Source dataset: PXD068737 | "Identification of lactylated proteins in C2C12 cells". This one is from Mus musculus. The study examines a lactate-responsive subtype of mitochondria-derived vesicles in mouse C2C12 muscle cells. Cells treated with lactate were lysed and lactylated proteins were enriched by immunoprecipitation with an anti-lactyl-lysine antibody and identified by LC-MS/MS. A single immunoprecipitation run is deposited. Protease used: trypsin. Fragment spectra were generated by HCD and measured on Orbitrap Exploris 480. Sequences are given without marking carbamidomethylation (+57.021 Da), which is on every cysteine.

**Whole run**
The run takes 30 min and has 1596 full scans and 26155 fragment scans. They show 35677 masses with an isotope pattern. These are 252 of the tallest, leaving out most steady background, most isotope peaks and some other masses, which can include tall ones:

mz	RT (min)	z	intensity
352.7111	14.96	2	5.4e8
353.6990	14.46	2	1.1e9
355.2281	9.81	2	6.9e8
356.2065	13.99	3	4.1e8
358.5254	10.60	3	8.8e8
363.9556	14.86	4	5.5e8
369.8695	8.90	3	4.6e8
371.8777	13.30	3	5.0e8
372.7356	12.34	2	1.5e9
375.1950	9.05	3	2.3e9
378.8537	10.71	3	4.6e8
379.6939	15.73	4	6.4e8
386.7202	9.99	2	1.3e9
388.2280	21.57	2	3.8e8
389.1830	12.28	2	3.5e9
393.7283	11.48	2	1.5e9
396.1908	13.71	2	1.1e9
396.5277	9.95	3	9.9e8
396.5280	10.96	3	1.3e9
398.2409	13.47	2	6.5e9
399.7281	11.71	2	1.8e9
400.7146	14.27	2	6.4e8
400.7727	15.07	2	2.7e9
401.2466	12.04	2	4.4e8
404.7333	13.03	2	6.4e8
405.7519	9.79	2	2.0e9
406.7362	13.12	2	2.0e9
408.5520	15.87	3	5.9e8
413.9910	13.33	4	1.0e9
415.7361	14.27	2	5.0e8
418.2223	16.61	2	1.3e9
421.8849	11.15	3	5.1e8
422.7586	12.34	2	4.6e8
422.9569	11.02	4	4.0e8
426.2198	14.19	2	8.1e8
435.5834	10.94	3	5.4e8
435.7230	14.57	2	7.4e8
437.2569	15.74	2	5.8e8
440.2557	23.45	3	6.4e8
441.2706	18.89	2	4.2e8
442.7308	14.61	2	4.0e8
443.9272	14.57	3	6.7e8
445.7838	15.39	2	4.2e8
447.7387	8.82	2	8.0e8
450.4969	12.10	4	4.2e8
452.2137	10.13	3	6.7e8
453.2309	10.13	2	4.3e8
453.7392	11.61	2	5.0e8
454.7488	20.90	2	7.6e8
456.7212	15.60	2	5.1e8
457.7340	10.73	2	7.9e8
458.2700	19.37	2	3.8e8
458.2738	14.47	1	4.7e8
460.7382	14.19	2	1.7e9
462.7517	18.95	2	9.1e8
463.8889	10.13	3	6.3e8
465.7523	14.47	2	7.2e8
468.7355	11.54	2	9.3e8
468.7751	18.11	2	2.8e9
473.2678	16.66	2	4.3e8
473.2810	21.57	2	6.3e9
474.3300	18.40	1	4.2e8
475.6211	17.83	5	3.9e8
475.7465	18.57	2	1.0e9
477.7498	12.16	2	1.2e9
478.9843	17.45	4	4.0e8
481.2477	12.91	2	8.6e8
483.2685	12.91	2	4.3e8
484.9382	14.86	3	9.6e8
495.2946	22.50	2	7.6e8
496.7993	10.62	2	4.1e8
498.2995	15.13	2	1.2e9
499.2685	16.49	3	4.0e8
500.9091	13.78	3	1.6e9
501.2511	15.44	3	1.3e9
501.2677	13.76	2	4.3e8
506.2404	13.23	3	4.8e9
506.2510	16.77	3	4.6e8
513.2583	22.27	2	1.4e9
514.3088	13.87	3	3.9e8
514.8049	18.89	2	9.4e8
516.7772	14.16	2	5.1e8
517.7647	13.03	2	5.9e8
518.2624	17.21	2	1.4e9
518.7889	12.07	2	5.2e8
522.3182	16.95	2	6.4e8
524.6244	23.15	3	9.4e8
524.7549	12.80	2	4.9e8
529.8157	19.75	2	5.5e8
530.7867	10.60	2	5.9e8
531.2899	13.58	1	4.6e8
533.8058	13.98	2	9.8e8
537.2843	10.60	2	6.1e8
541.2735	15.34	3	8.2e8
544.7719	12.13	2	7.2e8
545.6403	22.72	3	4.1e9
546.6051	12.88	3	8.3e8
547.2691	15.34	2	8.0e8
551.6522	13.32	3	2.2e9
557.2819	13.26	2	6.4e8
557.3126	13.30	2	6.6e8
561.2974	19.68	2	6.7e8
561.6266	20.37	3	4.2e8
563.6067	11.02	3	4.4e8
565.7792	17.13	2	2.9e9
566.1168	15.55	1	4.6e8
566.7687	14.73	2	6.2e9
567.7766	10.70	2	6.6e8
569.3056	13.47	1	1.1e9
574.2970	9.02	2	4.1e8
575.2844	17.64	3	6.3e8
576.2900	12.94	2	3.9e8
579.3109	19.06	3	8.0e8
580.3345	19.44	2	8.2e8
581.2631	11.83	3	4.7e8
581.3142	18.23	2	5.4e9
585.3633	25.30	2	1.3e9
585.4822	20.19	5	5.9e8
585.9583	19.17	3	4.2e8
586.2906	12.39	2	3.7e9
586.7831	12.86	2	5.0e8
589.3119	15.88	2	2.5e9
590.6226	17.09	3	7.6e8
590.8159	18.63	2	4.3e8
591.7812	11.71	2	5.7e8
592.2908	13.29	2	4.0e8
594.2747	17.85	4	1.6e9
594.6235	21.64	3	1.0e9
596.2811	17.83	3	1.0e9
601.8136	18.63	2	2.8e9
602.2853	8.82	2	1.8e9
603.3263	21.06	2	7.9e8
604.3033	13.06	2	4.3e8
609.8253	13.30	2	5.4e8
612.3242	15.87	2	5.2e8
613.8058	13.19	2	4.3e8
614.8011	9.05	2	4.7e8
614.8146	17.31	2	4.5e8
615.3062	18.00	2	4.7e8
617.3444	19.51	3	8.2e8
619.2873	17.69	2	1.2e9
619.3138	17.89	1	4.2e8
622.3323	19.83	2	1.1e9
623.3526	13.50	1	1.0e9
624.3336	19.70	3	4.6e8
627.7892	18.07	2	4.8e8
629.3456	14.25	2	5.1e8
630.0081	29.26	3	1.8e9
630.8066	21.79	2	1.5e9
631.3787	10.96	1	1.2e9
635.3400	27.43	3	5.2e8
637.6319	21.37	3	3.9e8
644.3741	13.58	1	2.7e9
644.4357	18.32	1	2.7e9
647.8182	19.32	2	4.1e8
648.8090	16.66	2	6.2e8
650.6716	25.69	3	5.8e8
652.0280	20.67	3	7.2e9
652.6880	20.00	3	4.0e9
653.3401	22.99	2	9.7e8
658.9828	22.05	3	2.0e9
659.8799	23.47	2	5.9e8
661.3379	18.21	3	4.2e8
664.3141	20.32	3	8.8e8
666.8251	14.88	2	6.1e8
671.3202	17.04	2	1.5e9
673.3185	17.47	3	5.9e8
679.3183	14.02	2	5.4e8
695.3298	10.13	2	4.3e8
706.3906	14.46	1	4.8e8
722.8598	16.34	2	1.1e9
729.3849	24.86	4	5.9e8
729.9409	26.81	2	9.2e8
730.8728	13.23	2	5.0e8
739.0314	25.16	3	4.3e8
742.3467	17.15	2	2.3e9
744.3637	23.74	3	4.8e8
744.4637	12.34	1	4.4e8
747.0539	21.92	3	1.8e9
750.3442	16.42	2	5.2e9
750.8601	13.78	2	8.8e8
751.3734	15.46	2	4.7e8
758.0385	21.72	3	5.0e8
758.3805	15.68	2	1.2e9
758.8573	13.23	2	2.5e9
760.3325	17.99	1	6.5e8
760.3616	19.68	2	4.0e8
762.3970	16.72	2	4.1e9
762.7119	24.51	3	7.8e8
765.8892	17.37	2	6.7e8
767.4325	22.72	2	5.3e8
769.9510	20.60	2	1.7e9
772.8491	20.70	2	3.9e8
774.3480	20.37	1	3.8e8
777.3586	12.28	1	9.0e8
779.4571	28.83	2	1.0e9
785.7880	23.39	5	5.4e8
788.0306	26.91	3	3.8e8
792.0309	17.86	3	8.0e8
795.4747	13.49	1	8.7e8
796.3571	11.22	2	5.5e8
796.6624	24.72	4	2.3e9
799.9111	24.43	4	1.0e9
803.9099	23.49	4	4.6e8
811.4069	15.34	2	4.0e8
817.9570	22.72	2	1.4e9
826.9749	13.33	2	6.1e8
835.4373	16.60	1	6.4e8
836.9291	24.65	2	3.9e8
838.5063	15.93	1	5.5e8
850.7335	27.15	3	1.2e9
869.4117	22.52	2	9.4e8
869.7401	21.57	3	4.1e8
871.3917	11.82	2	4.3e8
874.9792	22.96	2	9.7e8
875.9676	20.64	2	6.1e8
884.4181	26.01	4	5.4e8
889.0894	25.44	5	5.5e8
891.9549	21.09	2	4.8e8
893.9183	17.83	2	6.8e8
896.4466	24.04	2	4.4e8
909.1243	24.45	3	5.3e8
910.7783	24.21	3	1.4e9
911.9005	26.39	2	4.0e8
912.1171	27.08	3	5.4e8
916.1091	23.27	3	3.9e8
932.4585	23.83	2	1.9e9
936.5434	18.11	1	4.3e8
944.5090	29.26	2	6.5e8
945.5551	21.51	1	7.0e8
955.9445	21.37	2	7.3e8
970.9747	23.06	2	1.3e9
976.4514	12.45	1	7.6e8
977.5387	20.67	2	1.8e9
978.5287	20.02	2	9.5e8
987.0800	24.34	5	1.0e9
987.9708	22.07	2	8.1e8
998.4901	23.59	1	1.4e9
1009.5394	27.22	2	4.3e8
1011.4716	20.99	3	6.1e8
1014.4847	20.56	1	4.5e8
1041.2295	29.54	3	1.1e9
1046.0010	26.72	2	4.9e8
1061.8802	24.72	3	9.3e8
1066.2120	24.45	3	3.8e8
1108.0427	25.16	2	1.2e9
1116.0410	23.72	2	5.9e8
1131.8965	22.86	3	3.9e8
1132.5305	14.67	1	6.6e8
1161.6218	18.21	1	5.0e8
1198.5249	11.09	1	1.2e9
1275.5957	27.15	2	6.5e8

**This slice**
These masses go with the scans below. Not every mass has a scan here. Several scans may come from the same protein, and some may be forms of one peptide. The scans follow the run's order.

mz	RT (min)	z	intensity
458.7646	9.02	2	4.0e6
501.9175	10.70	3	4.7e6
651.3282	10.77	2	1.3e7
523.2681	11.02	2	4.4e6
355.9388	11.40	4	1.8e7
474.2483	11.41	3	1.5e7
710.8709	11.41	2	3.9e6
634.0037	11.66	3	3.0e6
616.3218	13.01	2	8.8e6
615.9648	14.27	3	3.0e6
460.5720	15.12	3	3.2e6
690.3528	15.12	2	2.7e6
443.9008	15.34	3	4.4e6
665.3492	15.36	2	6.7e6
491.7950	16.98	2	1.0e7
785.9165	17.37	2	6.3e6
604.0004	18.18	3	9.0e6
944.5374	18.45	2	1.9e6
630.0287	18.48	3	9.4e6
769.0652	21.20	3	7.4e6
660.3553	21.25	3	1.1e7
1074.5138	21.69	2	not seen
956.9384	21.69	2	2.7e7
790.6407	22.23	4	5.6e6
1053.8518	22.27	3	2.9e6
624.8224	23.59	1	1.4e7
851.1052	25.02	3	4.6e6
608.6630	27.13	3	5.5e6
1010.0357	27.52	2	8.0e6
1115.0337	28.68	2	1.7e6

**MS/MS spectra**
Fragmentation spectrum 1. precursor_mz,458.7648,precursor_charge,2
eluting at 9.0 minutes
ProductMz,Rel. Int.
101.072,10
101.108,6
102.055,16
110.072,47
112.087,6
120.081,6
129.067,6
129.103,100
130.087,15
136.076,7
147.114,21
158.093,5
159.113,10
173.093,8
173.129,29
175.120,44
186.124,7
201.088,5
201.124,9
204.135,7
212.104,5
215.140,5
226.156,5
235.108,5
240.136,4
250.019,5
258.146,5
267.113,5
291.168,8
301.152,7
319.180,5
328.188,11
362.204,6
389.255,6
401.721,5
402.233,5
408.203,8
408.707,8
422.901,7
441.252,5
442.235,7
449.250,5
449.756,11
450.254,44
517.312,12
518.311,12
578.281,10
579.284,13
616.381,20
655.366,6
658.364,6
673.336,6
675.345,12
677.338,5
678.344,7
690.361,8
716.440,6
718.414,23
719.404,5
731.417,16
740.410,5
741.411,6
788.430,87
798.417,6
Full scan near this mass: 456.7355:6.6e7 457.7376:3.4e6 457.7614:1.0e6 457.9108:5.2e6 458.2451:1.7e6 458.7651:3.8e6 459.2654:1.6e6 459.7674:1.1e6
Fragment ions: y1 at 175.12, y3 at 389.26, y4 at 517.31, y5 at 616.38, y6 at 731.42, y7 at 788.43, b2 at 186.12, b3 at 301.15, y1-NH3 at 158.09, a1 at 101.11, parent-H2O++ at 449.76, parent-NH3++ at 450.25, Q immonium at 101.07, R-NH3 immonium at 112.09
Ranked matches:
  KGDVQTIR - near certain, 99%

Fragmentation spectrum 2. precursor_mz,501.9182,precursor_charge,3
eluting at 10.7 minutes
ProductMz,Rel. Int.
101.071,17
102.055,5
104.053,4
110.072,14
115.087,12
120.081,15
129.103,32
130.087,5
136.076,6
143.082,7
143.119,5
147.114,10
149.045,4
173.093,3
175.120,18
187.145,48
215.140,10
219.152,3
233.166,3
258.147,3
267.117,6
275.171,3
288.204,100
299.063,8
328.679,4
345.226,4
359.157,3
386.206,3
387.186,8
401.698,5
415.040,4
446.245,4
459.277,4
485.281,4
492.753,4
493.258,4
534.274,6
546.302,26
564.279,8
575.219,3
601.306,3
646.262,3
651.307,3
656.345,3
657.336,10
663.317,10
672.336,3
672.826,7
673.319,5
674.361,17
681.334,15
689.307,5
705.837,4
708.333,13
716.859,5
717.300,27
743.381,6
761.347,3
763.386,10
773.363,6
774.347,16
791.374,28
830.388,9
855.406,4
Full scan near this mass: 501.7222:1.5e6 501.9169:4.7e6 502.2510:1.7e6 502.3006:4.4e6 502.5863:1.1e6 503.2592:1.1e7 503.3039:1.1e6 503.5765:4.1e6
Fragment ions: y1 at 175.12, y3 at 345.23, y4 at 459.28, y5 at 546.30, y6 at 674.36, y11++ at 681.33, y12++ at 716.86, b2 at 143.08, b6 at 717.30, b6++ at 359.16, b7 at 830.39, y6-H2O at 656.35, y6-NH3 at 657.34, y6-H2O++ at 328.68, y11-H2O++ at 672.34, y11-NH3++ at 672.83, y12-NH3++ at 708.33, a2 at 115.09, a6 at 689.31, Q immonium at 101.07, E immonium at 102.06
Ranked matches:
  AACREEIQSNAVR - near certain, 99%

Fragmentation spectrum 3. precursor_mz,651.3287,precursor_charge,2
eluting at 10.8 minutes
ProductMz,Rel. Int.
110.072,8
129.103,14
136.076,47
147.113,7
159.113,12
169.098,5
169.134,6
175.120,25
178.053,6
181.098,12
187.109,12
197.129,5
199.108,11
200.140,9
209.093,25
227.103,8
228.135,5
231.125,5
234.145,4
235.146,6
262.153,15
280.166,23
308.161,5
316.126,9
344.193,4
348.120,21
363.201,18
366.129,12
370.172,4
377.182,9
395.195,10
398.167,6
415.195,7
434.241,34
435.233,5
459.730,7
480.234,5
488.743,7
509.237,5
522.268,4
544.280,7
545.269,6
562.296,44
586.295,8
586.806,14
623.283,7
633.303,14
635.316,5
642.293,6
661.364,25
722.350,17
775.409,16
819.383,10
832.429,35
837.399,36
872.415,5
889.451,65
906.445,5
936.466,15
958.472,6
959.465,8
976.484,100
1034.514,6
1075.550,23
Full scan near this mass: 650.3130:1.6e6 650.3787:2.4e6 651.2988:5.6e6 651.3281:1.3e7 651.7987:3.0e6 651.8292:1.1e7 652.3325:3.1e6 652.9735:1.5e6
Fragment ions: y1 at 175.12, y2 at 262.15, y3 at 363.20, y4 at 434.24, y5 at 562.30, y6 at 661.36, y7 at 775.41, y8 at 832.43, y9 at 889.45, y10 at 976.48, y10++ at 488.74, y11 at 1075.55, y12++ at 586.81, b2 at 227.10, y5-H2O at 544.28, y5-NH3 at 545.27, y10-H2O at 958.47, y10-NH3 at 959.47, y10-NH3++ at 480.23, b2-H2O at 209.09, b3-H2O at 308.16, b4-H2O at 395.20, b6-H2O at 509.24, b7-H2O at 623.28, b8-H2O at 722.35, a2 at 199.11, int VS-CO at 159.11, int VS-H2O at 169.10, int PV-CO at 169.13, int VS at 187.11, int PV at 197.13, int VQ-CO at 200.14, int VQ at 228.14, int SGGN at 316.13
Ranked matches:
  EPVSGGNVQATSR - near certain, 99%

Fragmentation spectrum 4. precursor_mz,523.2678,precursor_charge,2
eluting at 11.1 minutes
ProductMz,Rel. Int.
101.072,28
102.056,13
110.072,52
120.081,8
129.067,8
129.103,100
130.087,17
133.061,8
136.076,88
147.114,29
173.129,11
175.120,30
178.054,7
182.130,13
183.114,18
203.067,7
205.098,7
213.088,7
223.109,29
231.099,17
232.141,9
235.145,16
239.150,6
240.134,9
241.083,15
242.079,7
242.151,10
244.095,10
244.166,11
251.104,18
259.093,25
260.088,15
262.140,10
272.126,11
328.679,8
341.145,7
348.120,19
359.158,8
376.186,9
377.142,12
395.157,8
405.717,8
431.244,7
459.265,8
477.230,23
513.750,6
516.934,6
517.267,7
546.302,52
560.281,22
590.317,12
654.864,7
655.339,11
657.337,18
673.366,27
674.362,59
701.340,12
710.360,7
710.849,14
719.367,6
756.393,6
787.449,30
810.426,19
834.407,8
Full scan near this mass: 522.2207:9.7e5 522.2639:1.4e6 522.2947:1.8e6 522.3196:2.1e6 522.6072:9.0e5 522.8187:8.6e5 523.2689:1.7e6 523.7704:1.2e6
Relative to scan 2, this peptide measures about 458.21 Da lighter. The peaks in common include that scan's y1, y4, y5 and y6. Shifted by that mass: scan 2's b6 to 259.09 (b2 here).
Fragment ions: y1 at 175.12, y4 at 459.27, y5 at 546.30, y6 at 674.36, y7 at 787.45, b2 at 259.09, y6-NH3 at 657.34, y6-H2O++ at 328.68, b2-H2O at 241.08, a1 at 102.06, a2 at 231.10, Q immonium at 101.07
Ranked matches:
  EEIQSNAVR - near certain, 99%

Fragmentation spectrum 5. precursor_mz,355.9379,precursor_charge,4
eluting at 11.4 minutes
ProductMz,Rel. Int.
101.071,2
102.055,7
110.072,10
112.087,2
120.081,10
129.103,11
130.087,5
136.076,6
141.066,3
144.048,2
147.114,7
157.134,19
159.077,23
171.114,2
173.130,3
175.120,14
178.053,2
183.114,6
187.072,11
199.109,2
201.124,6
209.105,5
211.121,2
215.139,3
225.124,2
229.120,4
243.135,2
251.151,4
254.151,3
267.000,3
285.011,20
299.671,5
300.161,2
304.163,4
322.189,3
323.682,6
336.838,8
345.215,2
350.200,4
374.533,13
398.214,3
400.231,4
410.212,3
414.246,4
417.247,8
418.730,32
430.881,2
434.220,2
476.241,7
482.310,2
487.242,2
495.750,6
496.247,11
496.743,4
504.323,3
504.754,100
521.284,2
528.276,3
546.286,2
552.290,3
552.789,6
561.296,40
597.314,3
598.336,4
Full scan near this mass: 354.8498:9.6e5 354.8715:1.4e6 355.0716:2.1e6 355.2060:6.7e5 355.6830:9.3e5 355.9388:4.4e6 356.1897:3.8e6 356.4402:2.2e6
Fragment ions: y1 at 175.12, y4 at 414.25, y6++ at 350.20, y7++ at 418.73, y8++ at 476.24, y9++ at 504.75, y9+++ at 336.84, y10++ at 561.30, y10+++ at 374.53, y11+++ at 398.21, b2 at 229.12, b3 at 300.16, y7-NH3++ at 410.21, y9-H2O++ at 495.75, y9-NH3++ at 496.25, y10-H2O++ at 552.29, y10-NH3++ at 552.79, a2 at 201.12, int DA-CO at 159.08, int IG at 171.11, int DA at 187.07, E immonium at 102.06, H immonium at 110.07, R-NH3 immonium at 112.09
Ranked matches:
  LDAIGDHERPAAR - near certain, 99%

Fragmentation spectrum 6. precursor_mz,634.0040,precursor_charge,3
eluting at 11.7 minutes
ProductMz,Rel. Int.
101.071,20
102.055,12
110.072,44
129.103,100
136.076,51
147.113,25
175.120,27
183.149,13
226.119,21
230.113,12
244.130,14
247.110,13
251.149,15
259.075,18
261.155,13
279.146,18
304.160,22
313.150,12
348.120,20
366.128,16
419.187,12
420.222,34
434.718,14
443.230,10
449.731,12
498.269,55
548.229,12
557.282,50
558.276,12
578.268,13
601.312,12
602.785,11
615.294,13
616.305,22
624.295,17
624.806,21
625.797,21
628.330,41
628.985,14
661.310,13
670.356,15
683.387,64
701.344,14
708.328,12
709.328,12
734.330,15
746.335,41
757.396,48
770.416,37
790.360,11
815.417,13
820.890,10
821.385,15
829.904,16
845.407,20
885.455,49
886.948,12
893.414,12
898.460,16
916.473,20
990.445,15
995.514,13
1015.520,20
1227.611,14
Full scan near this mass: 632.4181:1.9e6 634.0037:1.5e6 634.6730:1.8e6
Fragment ions: y1 at 175.12, y4 at 420.22, y5 at 557.28, y5++ at 279.15, y6 at 670.36, y7 at 757.40, y8 at 885.46, y8++ at 443.23, y13++ at 701.34, y15++ at 829.90, b7 at 815.42, b8 at 916.47, y8-NH3++ at 434.72, y15-H2O++ at 820.89, y15-NH3++ at 821.39, b8-H2O at 898.46, b8-H2O++ at 449.73, parent-NH3+++ at 628.33, Q immonium at 101.07, E immonium at 102.06, H immonium at 110.07
Ranked matches:
  KLQESTQTVQSLHGSTR - near certain, 99%

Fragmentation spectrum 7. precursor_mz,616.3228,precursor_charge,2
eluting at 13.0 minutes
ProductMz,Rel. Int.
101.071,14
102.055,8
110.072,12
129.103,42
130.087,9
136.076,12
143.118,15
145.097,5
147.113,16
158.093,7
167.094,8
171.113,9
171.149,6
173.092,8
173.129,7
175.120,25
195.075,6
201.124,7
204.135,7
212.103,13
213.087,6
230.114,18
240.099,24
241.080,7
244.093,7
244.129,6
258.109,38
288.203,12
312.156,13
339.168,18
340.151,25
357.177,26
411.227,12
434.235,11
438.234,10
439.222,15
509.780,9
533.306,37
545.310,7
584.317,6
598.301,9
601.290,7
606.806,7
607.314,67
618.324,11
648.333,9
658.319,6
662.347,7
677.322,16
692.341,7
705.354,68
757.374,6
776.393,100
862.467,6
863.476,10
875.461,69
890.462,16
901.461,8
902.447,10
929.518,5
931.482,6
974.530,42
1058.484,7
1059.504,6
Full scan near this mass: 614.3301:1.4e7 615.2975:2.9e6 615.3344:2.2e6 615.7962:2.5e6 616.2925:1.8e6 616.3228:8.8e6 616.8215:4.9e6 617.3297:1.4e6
Fragment ions: y1 at 175.12, y4 at 434.24, y5 at 533.31, y6 at 648.33, y7 at 705.35, y8 at 776.39, y9 at 875.46, y9++ at 438.23, y10 at 974.53, b2 at 258.11, b3 at 357.18, y1-NH3 at 158.09, b2-H2O at 240.10, b2-NH3 at 241.08, b3-H2O at 339.17, b3-NH3 at 340.15, b4-NH3 at 439.22, a1 at 101.07, a2 at 230.11, parent-H2O++ at 607.31, int VA-CO at 143.12, int VA at 171.11, int AGD at 244.09, E immonium at 102.06
Ranked matches:
  QEVVAGDVGTTR - near certain, 99%

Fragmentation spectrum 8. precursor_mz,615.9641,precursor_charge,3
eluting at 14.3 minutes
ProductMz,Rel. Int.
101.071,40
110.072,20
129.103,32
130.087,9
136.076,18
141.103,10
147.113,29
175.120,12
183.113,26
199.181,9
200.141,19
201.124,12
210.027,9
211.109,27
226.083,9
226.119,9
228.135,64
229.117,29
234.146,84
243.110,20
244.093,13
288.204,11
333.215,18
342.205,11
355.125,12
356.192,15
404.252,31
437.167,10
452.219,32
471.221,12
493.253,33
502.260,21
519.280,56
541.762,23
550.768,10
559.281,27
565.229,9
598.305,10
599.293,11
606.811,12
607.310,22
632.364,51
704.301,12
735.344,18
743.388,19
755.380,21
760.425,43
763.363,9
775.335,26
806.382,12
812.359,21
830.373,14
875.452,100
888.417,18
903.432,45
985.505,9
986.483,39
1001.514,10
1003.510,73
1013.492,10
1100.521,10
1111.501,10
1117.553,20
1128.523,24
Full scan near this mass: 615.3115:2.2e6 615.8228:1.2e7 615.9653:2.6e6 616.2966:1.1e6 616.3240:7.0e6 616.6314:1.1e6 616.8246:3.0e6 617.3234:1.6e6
Fragment ions: y1 at 175.12, y7 at 735.34, y8 at 806.38, y9 at 903.43, y9++ at 452.22, b7 at 830.37, b7-H2O at 812.36, Q immonium at 101.07, H immonium at 110.07
Ranked matches:
  HVFETESLPASNQSSGR - very likely, 90%
Likely also present: LNQDQLDAVSK (2+), giving y1 at 147.11, b2 at 228.14, y2 at 234.15, y3 at 333.22, b3 at 356.19, y4 at 404.25, b4 at 471.22, y5 at 519.28, y6 at 632.36, y7 at 760.43, y8 at 875.45, y9 at 1003.51, y10 at 1117.55

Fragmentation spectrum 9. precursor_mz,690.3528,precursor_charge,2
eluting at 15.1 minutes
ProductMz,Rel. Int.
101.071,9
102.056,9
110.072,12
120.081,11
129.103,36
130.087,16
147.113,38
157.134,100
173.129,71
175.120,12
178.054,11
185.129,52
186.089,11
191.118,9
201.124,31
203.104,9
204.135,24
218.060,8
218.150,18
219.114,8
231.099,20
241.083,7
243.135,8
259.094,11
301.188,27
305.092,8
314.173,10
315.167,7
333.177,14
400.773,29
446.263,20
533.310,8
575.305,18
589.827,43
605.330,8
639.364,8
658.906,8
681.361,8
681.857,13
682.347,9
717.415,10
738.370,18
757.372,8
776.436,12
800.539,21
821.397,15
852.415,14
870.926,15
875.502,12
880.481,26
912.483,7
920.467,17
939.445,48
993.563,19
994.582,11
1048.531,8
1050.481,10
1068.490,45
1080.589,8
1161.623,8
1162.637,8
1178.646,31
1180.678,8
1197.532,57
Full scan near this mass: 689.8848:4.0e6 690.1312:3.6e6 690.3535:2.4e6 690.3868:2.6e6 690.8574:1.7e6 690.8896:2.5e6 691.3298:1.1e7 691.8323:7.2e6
Fragment ions: y1 at 147.11, y2 at 218.15, y5 at 533.31, y7 at 776.44, y8 at 875.50, b2 at 218.06, b3 at 305.09, y1-H2O at 129.10, y1-NH3 at 130.09, y2-NH3 at 201.12, F immonium at 120.08
Ranked matches:
  CGSSLVDKPFAAK - very likely, 90%
Likely also present: ALEESNYELEGK (2+), giving b2 at 185.13, y2 at 204.14, b3 at 314.17, y3 at 333.18, y4 at 446.26, y5 at 575.31, y6 at 738.37, y7 at 852.42, y8 at 939.45, y9 at 1068.49, y10 at 1197.53

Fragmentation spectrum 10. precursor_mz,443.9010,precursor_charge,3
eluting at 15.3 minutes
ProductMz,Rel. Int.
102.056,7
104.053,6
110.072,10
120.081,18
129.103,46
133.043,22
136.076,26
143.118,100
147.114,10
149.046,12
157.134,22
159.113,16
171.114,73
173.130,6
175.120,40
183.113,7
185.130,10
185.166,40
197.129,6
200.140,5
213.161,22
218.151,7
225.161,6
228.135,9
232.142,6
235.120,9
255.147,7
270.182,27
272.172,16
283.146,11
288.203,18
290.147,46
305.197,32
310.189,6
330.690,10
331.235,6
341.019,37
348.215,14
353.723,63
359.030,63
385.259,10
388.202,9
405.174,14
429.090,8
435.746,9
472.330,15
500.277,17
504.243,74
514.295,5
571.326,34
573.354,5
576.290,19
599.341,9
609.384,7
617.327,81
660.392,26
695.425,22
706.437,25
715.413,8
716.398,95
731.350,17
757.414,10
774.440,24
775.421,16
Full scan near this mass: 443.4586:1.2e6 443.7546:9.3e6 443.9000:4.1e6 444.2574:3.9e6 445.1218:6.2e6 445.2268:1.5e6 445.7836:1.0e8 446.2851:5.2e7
Fragment ions: y1 at 175.12, y2 at 272.17, y3 at 385.26, y4 at 514.30, y5 at 571.33, y6 at 731.35, b4 at 500.28, b5 at 599.34, y2-NH3 at 255.15, E immonium at 102.06, C(cam) immonium at 133.04
Ranked matches:
  KEELVCGELPR - very likely, 90%

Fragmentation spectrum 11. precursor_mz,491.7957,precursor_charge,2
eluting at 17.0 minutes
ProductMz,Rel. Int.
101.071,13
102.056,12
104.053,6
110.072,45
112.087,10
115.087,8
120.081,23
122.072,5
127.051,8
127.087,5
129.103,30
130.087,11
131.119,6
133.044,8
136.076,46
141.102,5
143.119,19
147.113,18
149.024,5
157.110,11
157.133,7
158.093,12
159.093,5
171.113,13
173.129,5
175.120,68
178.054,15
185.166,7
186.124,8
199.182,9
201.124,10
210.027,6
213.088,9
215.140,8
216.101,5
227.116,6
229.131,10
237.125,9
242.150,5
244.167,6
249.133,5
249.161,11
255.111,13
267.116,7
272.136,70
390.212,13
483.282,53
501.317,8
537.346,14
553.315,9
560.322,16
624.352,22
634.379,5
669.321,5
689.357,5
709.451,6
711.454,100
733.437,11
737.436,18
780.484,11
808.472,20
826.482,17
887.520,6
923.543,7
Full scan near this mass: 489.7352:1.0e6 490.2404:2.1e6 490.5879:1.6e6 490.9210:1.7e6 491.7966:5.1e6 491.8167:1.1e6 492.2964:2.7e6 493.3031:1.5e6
Fragment ions: y1 at 175.12, y5 at 501.32, y7 at 711.45, y8 at 826.48, b2 at 272.14, b5 at 553.32, b6 at 624.35, b7 at 737.44, b8 at 808.47, y1-H2O at 157.11, y1-NH3 at 158.09, y2-NH3 at 229.13, b2-NH3 at 255.11, parent-NH3++ at 483.28, int DP at 213.09, int PLAALA at 537.35, R-NH3 immonium at 112.09
Ranked matches:
  RDPLAALAR - near certain, 99%

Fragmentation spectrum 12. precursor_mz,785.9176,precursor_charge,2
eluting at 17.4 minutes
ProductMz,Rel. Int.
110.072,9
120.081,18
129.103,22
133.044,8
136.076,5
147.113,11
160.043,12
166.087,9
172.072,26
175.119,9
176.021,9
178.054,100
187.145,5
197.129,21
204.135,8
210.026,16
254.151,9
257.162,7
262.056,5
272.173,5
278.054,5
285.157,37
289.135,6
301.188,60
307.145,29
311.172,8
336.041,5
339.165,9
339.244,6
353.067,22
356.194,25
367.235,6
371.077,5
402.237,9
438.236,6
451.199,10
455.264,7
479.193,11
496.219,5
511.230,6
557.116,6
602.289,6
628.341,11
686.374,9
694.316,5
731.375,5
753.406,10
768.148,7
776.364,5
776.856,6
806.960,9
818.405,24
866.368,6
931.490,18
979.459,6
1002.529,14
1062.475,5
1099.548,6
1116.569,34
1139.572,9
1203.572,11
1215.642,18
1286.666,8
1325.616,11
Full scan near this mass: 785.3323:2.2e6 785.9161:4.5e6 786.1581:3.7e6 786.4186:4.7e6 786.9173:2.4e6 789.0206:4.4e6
Fragment ions: y1 at 147.11, y2 at 204.14, y3 at 301.19, y4 at 402.24, y7 at 731.38, y8 at 818.41, y9 at 931.49, y10 at 1002.53, y11 at 1116.57, y12 at 1215.64, y13 at 1286.67, b2 at 172.07, b3 at 285.16, b4 at 356.19, b5 at 455.26, y1-H2O at 129.10, y11-NH3 at 1099.55, b4-NH3 at 339.17, b5-NH3 at 438.24, a3 at 257.16
Ranked matches:
  GNLAVNALSNNTTPGK - near certain, 99%

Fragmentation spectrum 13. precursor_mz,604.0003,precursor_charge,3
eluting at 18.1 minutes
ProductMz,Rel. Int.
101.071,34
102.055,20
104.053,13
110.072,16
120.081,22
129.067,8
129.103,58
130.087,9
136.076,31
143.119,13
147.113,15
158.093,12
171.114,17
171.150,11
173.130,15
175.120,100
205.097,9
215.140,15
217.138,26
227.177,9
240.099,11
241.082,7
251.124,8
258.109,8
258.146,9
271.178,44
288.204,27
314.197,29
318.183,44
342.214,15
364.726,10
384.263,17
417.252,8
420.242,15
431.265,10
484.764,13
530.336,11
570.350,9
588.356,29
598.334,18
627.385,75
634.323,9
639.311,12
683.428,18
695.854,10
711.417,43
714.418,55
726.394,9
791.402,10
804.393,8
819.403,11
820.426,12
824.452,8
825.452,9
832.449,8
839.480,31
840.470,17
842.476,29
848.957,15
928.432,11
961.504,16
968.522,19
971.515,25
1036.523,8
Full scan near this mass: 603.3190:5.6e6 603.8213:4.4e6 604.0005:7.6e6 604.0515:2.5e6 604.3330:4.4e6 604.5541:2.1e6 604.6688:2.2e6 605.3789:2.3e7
Fragment ions: y1 at 175.12, y2 at 288.20, y3 at 417.25, y4 at 530.34, y5 at 627.39, y5++ at 314.20, y6 at 714.42, y7 at 842.48, y8 at 971.52, y15++ at 848.96, b2 at 171.11, b3 at 258.15, b6 at 598.33, b7 at 711.42, b8 at 839.48, b8++ at 420.24, b9 at 968.52, b9++ at 484.76, y1-NH3 at 158.09, y2-NH3 at 271.18, y7-NH3 at 825.45, a2 at 143.12, int QE-H2O at 240.10, int QE at 258.11, Q immonium at 101.07, E immonium at 102.06
Ranked matches:
  LGSRPSIQEQSPLELR - near certain, 99%

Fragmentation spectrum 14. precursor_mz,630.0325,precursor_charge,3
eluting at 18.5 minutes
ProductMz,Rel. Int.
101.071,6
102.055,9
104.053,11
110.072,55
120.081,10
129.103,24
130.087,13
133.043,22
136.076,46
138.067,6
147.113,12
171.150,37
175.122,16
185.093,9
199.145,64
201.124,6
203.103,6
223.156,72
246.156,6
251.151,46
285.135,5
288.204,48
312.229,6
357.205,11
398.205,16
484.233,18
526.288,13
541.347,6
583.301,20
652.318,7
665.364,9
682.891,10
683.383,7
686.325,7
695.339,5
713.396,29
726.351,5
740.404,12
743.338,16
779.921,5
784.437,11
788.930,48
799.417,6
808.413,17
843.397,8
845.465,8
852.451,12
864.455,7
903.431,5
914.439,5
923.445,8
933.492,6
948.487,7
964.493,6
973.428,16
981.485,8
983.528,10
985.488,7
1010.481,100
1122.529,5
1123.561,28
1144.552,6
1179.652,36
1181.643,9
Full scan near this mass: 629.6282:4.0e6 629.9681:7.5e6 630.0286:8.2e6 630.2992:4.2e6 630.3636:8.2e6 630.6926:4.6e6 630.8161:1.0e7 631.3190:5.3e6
Fragment ions: y1 at 175.12, y2 at 246.16, y6 at 713.40, y6++ at 357.21, y7 at 784.44, y9 at 983.53, y11 at 1179.65, y13++ at 682.89, y14++ at 740.40, y15++ at 788.93, y15+++ at 526.29, y16++ at 845.47, b2 at 199.15, b3 at 312.23, y15-H2O++ at 779.92, a2 at 171.15, int PN(+0.98)GK at 398.21, Q immonium at 101.07, E immonium at 102.06
Ranked matches:
  VVLPN(+0.98)GKPVAQAPLQEAR - very likely, 95%

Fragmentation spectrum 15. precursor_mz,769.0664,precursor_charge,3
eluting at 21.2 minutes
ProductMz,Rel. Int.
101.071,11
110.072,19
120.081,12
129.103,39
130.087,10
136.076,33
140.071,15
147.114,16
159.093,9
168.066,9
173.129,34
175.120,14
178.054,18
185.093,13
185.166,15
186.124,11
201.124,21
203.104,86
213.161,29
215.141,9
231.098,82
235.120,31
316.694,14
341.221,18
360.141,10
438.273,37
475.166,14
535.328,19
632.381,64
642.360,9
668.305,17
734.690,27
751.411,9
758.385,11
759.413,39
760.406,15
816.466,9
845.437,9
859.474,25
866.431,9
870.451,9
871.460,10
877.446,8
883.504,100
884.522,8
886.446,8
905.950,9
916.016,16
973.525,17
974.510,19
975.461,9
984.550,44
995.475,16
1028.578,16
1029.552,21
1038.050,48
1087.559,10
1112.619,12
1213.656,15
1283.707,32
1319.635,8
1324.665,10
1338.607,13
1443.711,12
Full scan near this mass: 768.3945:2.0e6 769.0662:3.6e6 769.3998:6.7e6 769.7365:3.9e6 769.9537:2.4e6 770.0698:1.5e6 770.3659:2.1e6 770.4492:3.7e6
Fragment ions: y1 at 147.11, y3 at 341.22, y4 at 438.27, y5 at 535.33, y6 at 632.38, y6++ at 316.69, y10 at 1028.58, y13 at 1283.71, y13++ at 642.36, y15++ at 759.41, y17++ at 859.47, y18++ at 916.02, y19++ at 973.53, y20++ at 1038.05, b2 at 231.10, b3 at 360.14, b4 at 475.17, y1-H2O at 129.10, y1-NH3 at 130.09, a2 at 203.10, int LS-CO at 173.13, int PS at 185.09, int LS at 201.12, int PH at 235.12, H immonium at 110.07
Ranked matches:
  TEEDLSLPHPSAPEGLPPPPPK - near certain, 99%

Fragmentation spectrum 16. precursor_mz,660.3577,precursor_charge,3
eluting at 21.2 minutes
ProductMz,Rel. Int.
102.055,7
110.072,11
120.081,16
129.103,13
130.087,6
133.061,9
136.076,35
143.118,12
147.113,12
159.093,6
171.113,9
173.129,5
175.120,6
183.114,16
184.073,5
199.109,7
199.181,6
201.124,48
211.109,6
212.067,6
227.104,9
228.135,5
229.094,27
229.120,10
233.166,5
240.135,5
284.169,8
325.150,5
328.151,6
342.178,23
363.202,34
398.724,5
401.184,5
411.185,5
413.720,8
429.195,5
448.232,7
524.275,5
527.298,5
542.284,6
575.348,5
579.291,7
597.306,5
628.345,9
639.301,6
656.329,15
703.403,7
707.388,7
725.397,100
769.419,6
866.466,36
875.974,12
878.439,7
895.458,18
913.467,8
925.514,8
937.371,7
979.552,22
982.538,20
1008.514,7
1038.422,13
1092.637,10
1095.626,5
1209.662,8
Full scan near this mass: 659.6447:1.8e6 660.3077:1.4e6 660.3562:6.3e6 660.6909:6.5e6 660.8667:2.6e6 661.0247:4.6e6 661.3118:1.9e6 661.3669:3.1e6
Fragment ions: y1 at 147.11, y2 at 284.17, y5 at 527.30, y6 at 628.35, y7 at 725.40, y7++ at 363.20, y9 at 925.51, y10 at 982.54, y11 at 1095.63, y12 at 1209.66, y17++ at 875.97, b2 at 229.12, y1-H2O at 129.10, y1-NH3 at 130.09, y7-H2O at 707.39, y14-H2O++ at 703.40, b2-H2O at 211.11, b6-H2O at 639.30, a1 at 102.06, a2 at 201.12, int LG-CO at 143.12, int LG at 171.11, int PT at 199.11, int PE at 227.10, int IN at 228.14, int PET at 328.15, int PETTI at 542.28, int PTGSVH at 579.29, int PETTIN at 656.33, H immonium at 110.07
Ranked matches:
  EVPETTINLGSIPTGSVHK - near certain, 99%

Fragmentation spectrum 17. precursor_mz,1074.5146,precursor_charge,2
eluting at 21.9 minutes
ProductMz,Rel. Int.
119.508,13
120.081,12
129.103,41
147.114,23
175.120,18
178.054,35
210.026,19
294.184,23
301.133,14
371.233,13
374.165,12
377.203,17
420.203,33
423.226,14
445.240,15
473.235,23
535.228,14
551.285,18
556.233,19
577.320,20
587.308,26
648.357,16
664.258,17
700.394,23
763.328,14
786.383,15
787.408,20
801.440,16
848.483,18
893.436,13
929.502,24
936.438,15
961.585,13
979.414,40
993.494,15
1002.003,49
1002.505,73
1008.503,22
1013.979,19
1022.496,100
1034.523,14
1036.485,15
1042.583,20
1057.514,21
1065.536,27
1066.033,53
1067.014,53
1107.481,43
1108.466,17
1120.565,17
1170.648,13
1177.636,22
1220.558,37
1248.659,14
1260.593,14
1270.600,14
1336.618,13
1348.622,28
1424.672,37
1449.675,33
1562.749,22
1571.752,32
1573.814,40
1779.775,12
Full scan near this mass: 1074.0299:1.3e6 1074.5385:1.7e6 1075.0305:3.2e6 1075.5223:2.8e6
Fragment ions: y1 at 147.11, y3 at 377.20, y5 at 577.32, y6 at 648.36, y8 at 848.48, y11 at 1177.64, y12 at 1248.66, y15 at 1573.81, y15++ at 787.41, y20++ at 1002.00, y1-H2O at 129.10, y20-NH3++ at 993.49, b7-H2O at 556.23, y20++ 13C at 1002.51
Ranked matches:
  GSPTGSSPNNASELSLASLTEK selected as M+1 - likely, 80%

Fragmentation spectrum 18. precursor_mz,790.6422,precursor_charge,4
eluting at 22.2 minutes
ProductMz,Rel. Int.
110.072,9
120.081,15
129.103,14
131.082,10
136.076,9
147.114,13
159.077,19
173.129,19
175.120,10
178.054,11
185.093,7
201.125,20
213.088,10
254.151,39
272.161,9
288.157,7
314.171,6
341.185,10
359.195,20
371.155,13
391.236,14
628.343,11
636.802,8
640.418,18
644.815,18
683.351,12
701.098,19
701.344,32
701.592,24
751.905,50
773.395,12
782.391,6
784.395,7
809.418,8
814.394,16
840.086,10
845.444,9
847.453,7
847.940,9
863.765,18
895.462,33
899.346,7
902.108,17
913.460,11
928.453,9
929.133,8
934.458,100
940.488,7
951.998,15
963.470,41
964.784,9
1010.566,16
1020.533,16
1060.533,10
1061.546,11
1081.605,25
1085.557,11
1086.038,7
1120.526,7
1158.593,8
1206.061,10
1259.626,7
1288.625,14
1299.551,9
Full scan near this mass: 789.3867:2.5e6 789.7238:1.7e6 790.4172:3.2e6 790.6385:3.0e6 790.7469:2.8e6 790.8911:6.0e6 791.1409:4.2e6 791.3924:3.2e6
Fragment ions: y1 at 147.11, y3 at 391.24, y14++ at 751.91, y15++ at 809.42, y17++ at 895.46, y18++ at 952.00, y19++ at 1020.53, y21++ at 1158.59, y23++ at 1259.63, y23+++ at 840.09, y24+++ at 863.77, y25+++ at 902.11, y26+++ at 934.46, y27+++ at 963.47, b2 at 159.08, b3 at 272.16, b4 at 359.20, y1-H2O at 129.10, b3-H2O at 254.15, b4-H2O at 341.19, a2 at 131.08, int SL-CO at 173.13, int SP at 185.09, int SL at 201.13, int PD at 213.09, int SLS at 288.16, H immonium at 110.07, F immonium at 120.08
Ranked matches:
  ASLSPDASDFEHITADTPSRPLSATSNPFK - near certain, 98%

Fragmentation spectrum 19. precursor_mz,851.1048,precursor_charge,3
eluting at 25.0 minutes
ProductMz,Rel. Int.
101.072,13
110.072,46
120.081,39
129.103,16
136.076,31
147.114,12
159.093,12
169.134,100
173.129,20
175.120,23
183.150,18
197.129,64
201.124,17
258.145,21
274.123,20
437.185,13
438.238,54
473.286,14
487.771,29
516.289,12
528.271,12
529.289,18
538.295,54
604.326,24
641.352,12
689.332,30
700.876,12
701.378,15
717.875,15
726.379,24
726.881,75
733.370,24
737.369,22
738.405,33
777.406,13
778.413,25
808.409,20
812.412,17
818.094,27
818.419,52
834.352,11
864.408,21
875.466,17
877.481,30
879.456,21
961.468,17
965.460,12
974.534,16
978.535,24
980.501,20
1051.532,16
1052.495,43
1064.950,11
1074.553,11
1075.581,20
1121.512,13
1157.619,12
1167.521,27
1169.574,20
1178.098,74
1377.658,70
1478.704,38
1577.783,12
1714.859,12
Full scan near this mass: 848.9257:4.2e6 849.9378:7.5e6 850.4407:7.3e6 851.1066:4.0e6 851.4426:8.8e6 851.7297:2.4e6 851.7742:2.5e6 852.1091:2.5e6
Fragment ions: y1 at 175.12, y4 at 473.29, y5 at 604.33, y6 at 733.37, y7 at 864.41, y8 at 965.46, y9 at 1052.50, y10 at 1167.52, y12 at 1377.66, y12++ at 689.33, y13 at 1478.70, y14 at 1577.78, y21++ at 1178.10, b2 at 197.13, b9 at 974.53, b9++ at 487.77, y21-NH3++ at 1169.57, a2 at 169.13, int SI-CO at 173.13, int SI at 201.12, int PTESI at 528.27, int PTESII at 641.35, Q immonium at 101.07, H immonium at 110.07
Ranked matches:
  VPPTESIIHVTPLDSTMEMGQLR - near certain, 99%

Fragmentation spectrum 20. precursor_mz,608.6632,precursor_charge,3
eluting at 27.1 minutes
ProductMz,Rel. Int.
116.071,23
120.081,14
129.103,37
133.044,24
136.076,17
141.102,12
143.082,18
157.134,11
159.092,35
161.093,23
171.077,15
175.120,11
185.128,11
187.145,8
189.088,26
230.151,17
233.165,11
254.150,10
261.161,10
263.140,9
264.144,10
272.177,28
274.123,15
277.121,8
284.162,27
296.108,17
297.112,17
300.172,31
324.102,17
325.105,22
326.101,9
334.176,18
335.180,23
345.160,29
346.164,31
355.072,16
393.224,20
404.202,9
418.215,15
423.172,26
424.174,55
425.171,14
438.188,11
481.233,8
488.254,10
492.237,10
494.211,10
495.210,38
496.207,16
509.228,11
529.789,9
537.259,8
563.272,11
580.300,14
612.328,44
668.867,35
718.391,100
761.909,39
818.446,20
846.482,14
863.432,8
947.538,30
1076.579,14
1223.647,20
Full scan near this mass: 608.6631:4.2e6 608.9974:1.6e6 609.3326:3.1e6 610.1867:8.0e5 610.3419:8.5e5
Fragment ions: y1 at 175.12, y3 at 393.22, y6 at 718.39, y7 at 846.48, y8 at 947.54, y9 at 1076.58, y10 at 1223.65, y10++ at 612.33, y11++ at 668.87, y12++ at 761.91, y13++ at 818.45, b2 at 189.09, b4 at 488.25, y9-H2O++ at 529.79, b2-H2O at 171.08, b3-H2O at 284.16, a2 at 161.09, F immonium at 120.08, W immonium at 159.09
Ranked matches:
  STLWLFETKPLDAFR - near certain, 99%

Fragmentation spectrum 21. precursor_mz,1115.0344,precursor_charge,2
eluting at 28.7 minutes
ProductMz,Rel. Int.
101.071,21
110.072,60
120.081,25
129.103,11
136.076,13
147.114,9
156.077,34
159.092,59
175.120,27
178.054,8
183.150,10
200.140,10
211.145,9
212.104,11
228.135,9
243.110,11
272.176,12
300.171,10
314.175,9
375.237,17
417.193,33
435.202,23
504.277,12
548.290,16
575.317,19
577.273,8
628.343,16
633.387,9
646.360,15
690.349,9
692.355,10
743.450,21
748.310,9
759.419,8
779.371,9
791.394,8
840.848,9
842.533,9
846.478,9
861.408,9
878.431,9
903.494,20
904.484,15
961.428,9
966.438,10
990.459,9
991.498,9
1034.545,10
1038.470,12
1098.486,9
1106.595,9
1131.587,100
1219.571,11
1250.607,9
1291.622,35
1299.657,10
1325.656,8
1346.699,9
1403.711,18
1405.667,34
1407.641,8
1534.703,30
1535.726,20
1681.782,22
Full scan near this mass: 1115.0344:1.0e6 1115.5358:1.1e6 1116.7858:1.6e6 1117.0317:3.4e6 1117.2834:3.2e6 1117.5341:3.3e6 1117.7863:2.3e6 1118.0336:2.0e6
Fragment ions: y1 at 175.12, y3 at 375.24, y4 at 504.28, y5 at 575.32, y6 at 646.36, y8 at 846.48, y9 at 903.49, y10 at 1034.55, y11 at 1131.59, y12 at 1291.62, y13 at 1405.67, y14 at 1534.70, y15 at 1681.78, b3 at 435.20, b4 at 548.29, b8 at 1098.49, y6-H2O at 628.34, b3-H2O at 417.19, int WL-CO at 272.18, int WL at 300.17, F immonium at 120.08, W immonium at 159.09
Ranked matches:
  FTWLFENCPMGSLAAESIR - near certain, 99%

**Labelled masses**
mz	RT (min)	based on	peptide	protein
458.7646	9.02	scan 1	KGDVQTIR	Xirp1
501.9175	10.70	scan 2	AACREEIQSNAVR	Xirp1
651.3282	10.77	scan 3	EPVSGGNVQATSR	Xirp1
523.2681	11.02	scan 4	EEIQSNAVR	Xirp1
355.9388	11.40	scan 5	LDAIGDHERPAAR	Xirp1
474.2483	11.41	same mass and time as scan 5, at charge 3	LDAIGDHERPAAR	Xirp1
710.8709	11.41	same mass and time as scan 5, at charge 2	LDAIGDHERPAAR	Xirp1
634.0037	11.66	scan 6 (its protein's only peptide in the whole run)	KLQESTQTVQSLHGSTR	Cdc42bpb (rests on one peptide)
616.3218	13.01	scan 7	QEVVAGDVGTTR	Xirp1
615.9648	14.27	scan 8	HVFETESLPASNQSSGR	Xirp1
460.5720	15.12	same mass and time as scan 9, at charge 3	CGSSLVDKPFAAK	Fhl2
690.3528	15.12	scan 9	CGSSLVDKPFAAK	Fhl2
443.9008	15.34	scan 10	KEELVCGELPR	Xirp1
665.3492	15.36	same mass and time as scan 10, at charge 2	KEELVCGELPR	Xirp1
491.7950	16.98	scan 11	RDPLAALAR	Specc1
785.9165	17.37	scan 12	GNLAVNALSNNTTPGK	Aqp5
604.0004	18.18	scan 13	LGSRPSIQEQSPLELR	Xirp1
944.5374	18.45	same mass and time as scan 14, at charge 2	VVLPN(+0.98)GKPVAQAPLQEAR	Xirp1
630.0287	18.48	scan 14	VVLPN(+0.98)GKPVAQAPLQEAR	Xirp1
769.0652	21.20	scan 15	TEEDLSLPHPSAPEGLPPPPPK	Xirp1
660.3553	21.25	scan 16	EVPETTINLGSIPTGSVHK	Xirp1
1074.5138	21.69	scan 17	GSPTGSSPNNASELSLASLTEK selected as M+1 (uncertain)	Specc1, if the peptide is right
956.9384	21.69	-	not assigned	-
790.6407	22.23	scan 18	ASLSPDASDFEHITADTPSRPLSATSNPFK	Specc1
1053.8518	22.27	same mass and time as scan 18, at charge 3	ASLSPDASDFEHITADTPSRPLSATSNPFK	Specc1
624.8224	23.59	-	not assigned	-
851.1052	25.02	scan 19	VPPTESIIHVTPLDSTMEMGQLR	Xirp1
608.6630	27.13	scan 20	STLWLFETKPLDAFR	Xirp1
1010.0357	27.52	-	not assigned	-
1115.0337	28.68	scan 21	FTWLFENCPMGSLAAESIR	Xirp1

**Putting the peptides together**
- Scans 1, 2, 3, 4, 5, 7, 8, 10, 13, 14, 15, 16, 19, 20 and 21: 15 peptides of Xin actin-binding repeat-containing protein 1 (Xirp1, O70373). These scans cover residues 18-39, 103-128, 203-218, 255-267, 380-394, 544-555, 592-599, 665-681, 713-750, 823-833, 968-990 and 1007-1024 of its 1129 residues.
- Scans 11 and 18: 2 peptides of Cytospin-B (Specc1, Q5SXY1). These scans cover residues 321-350 and 949-957 of its 1067 residues. Scan 17 may belong here too.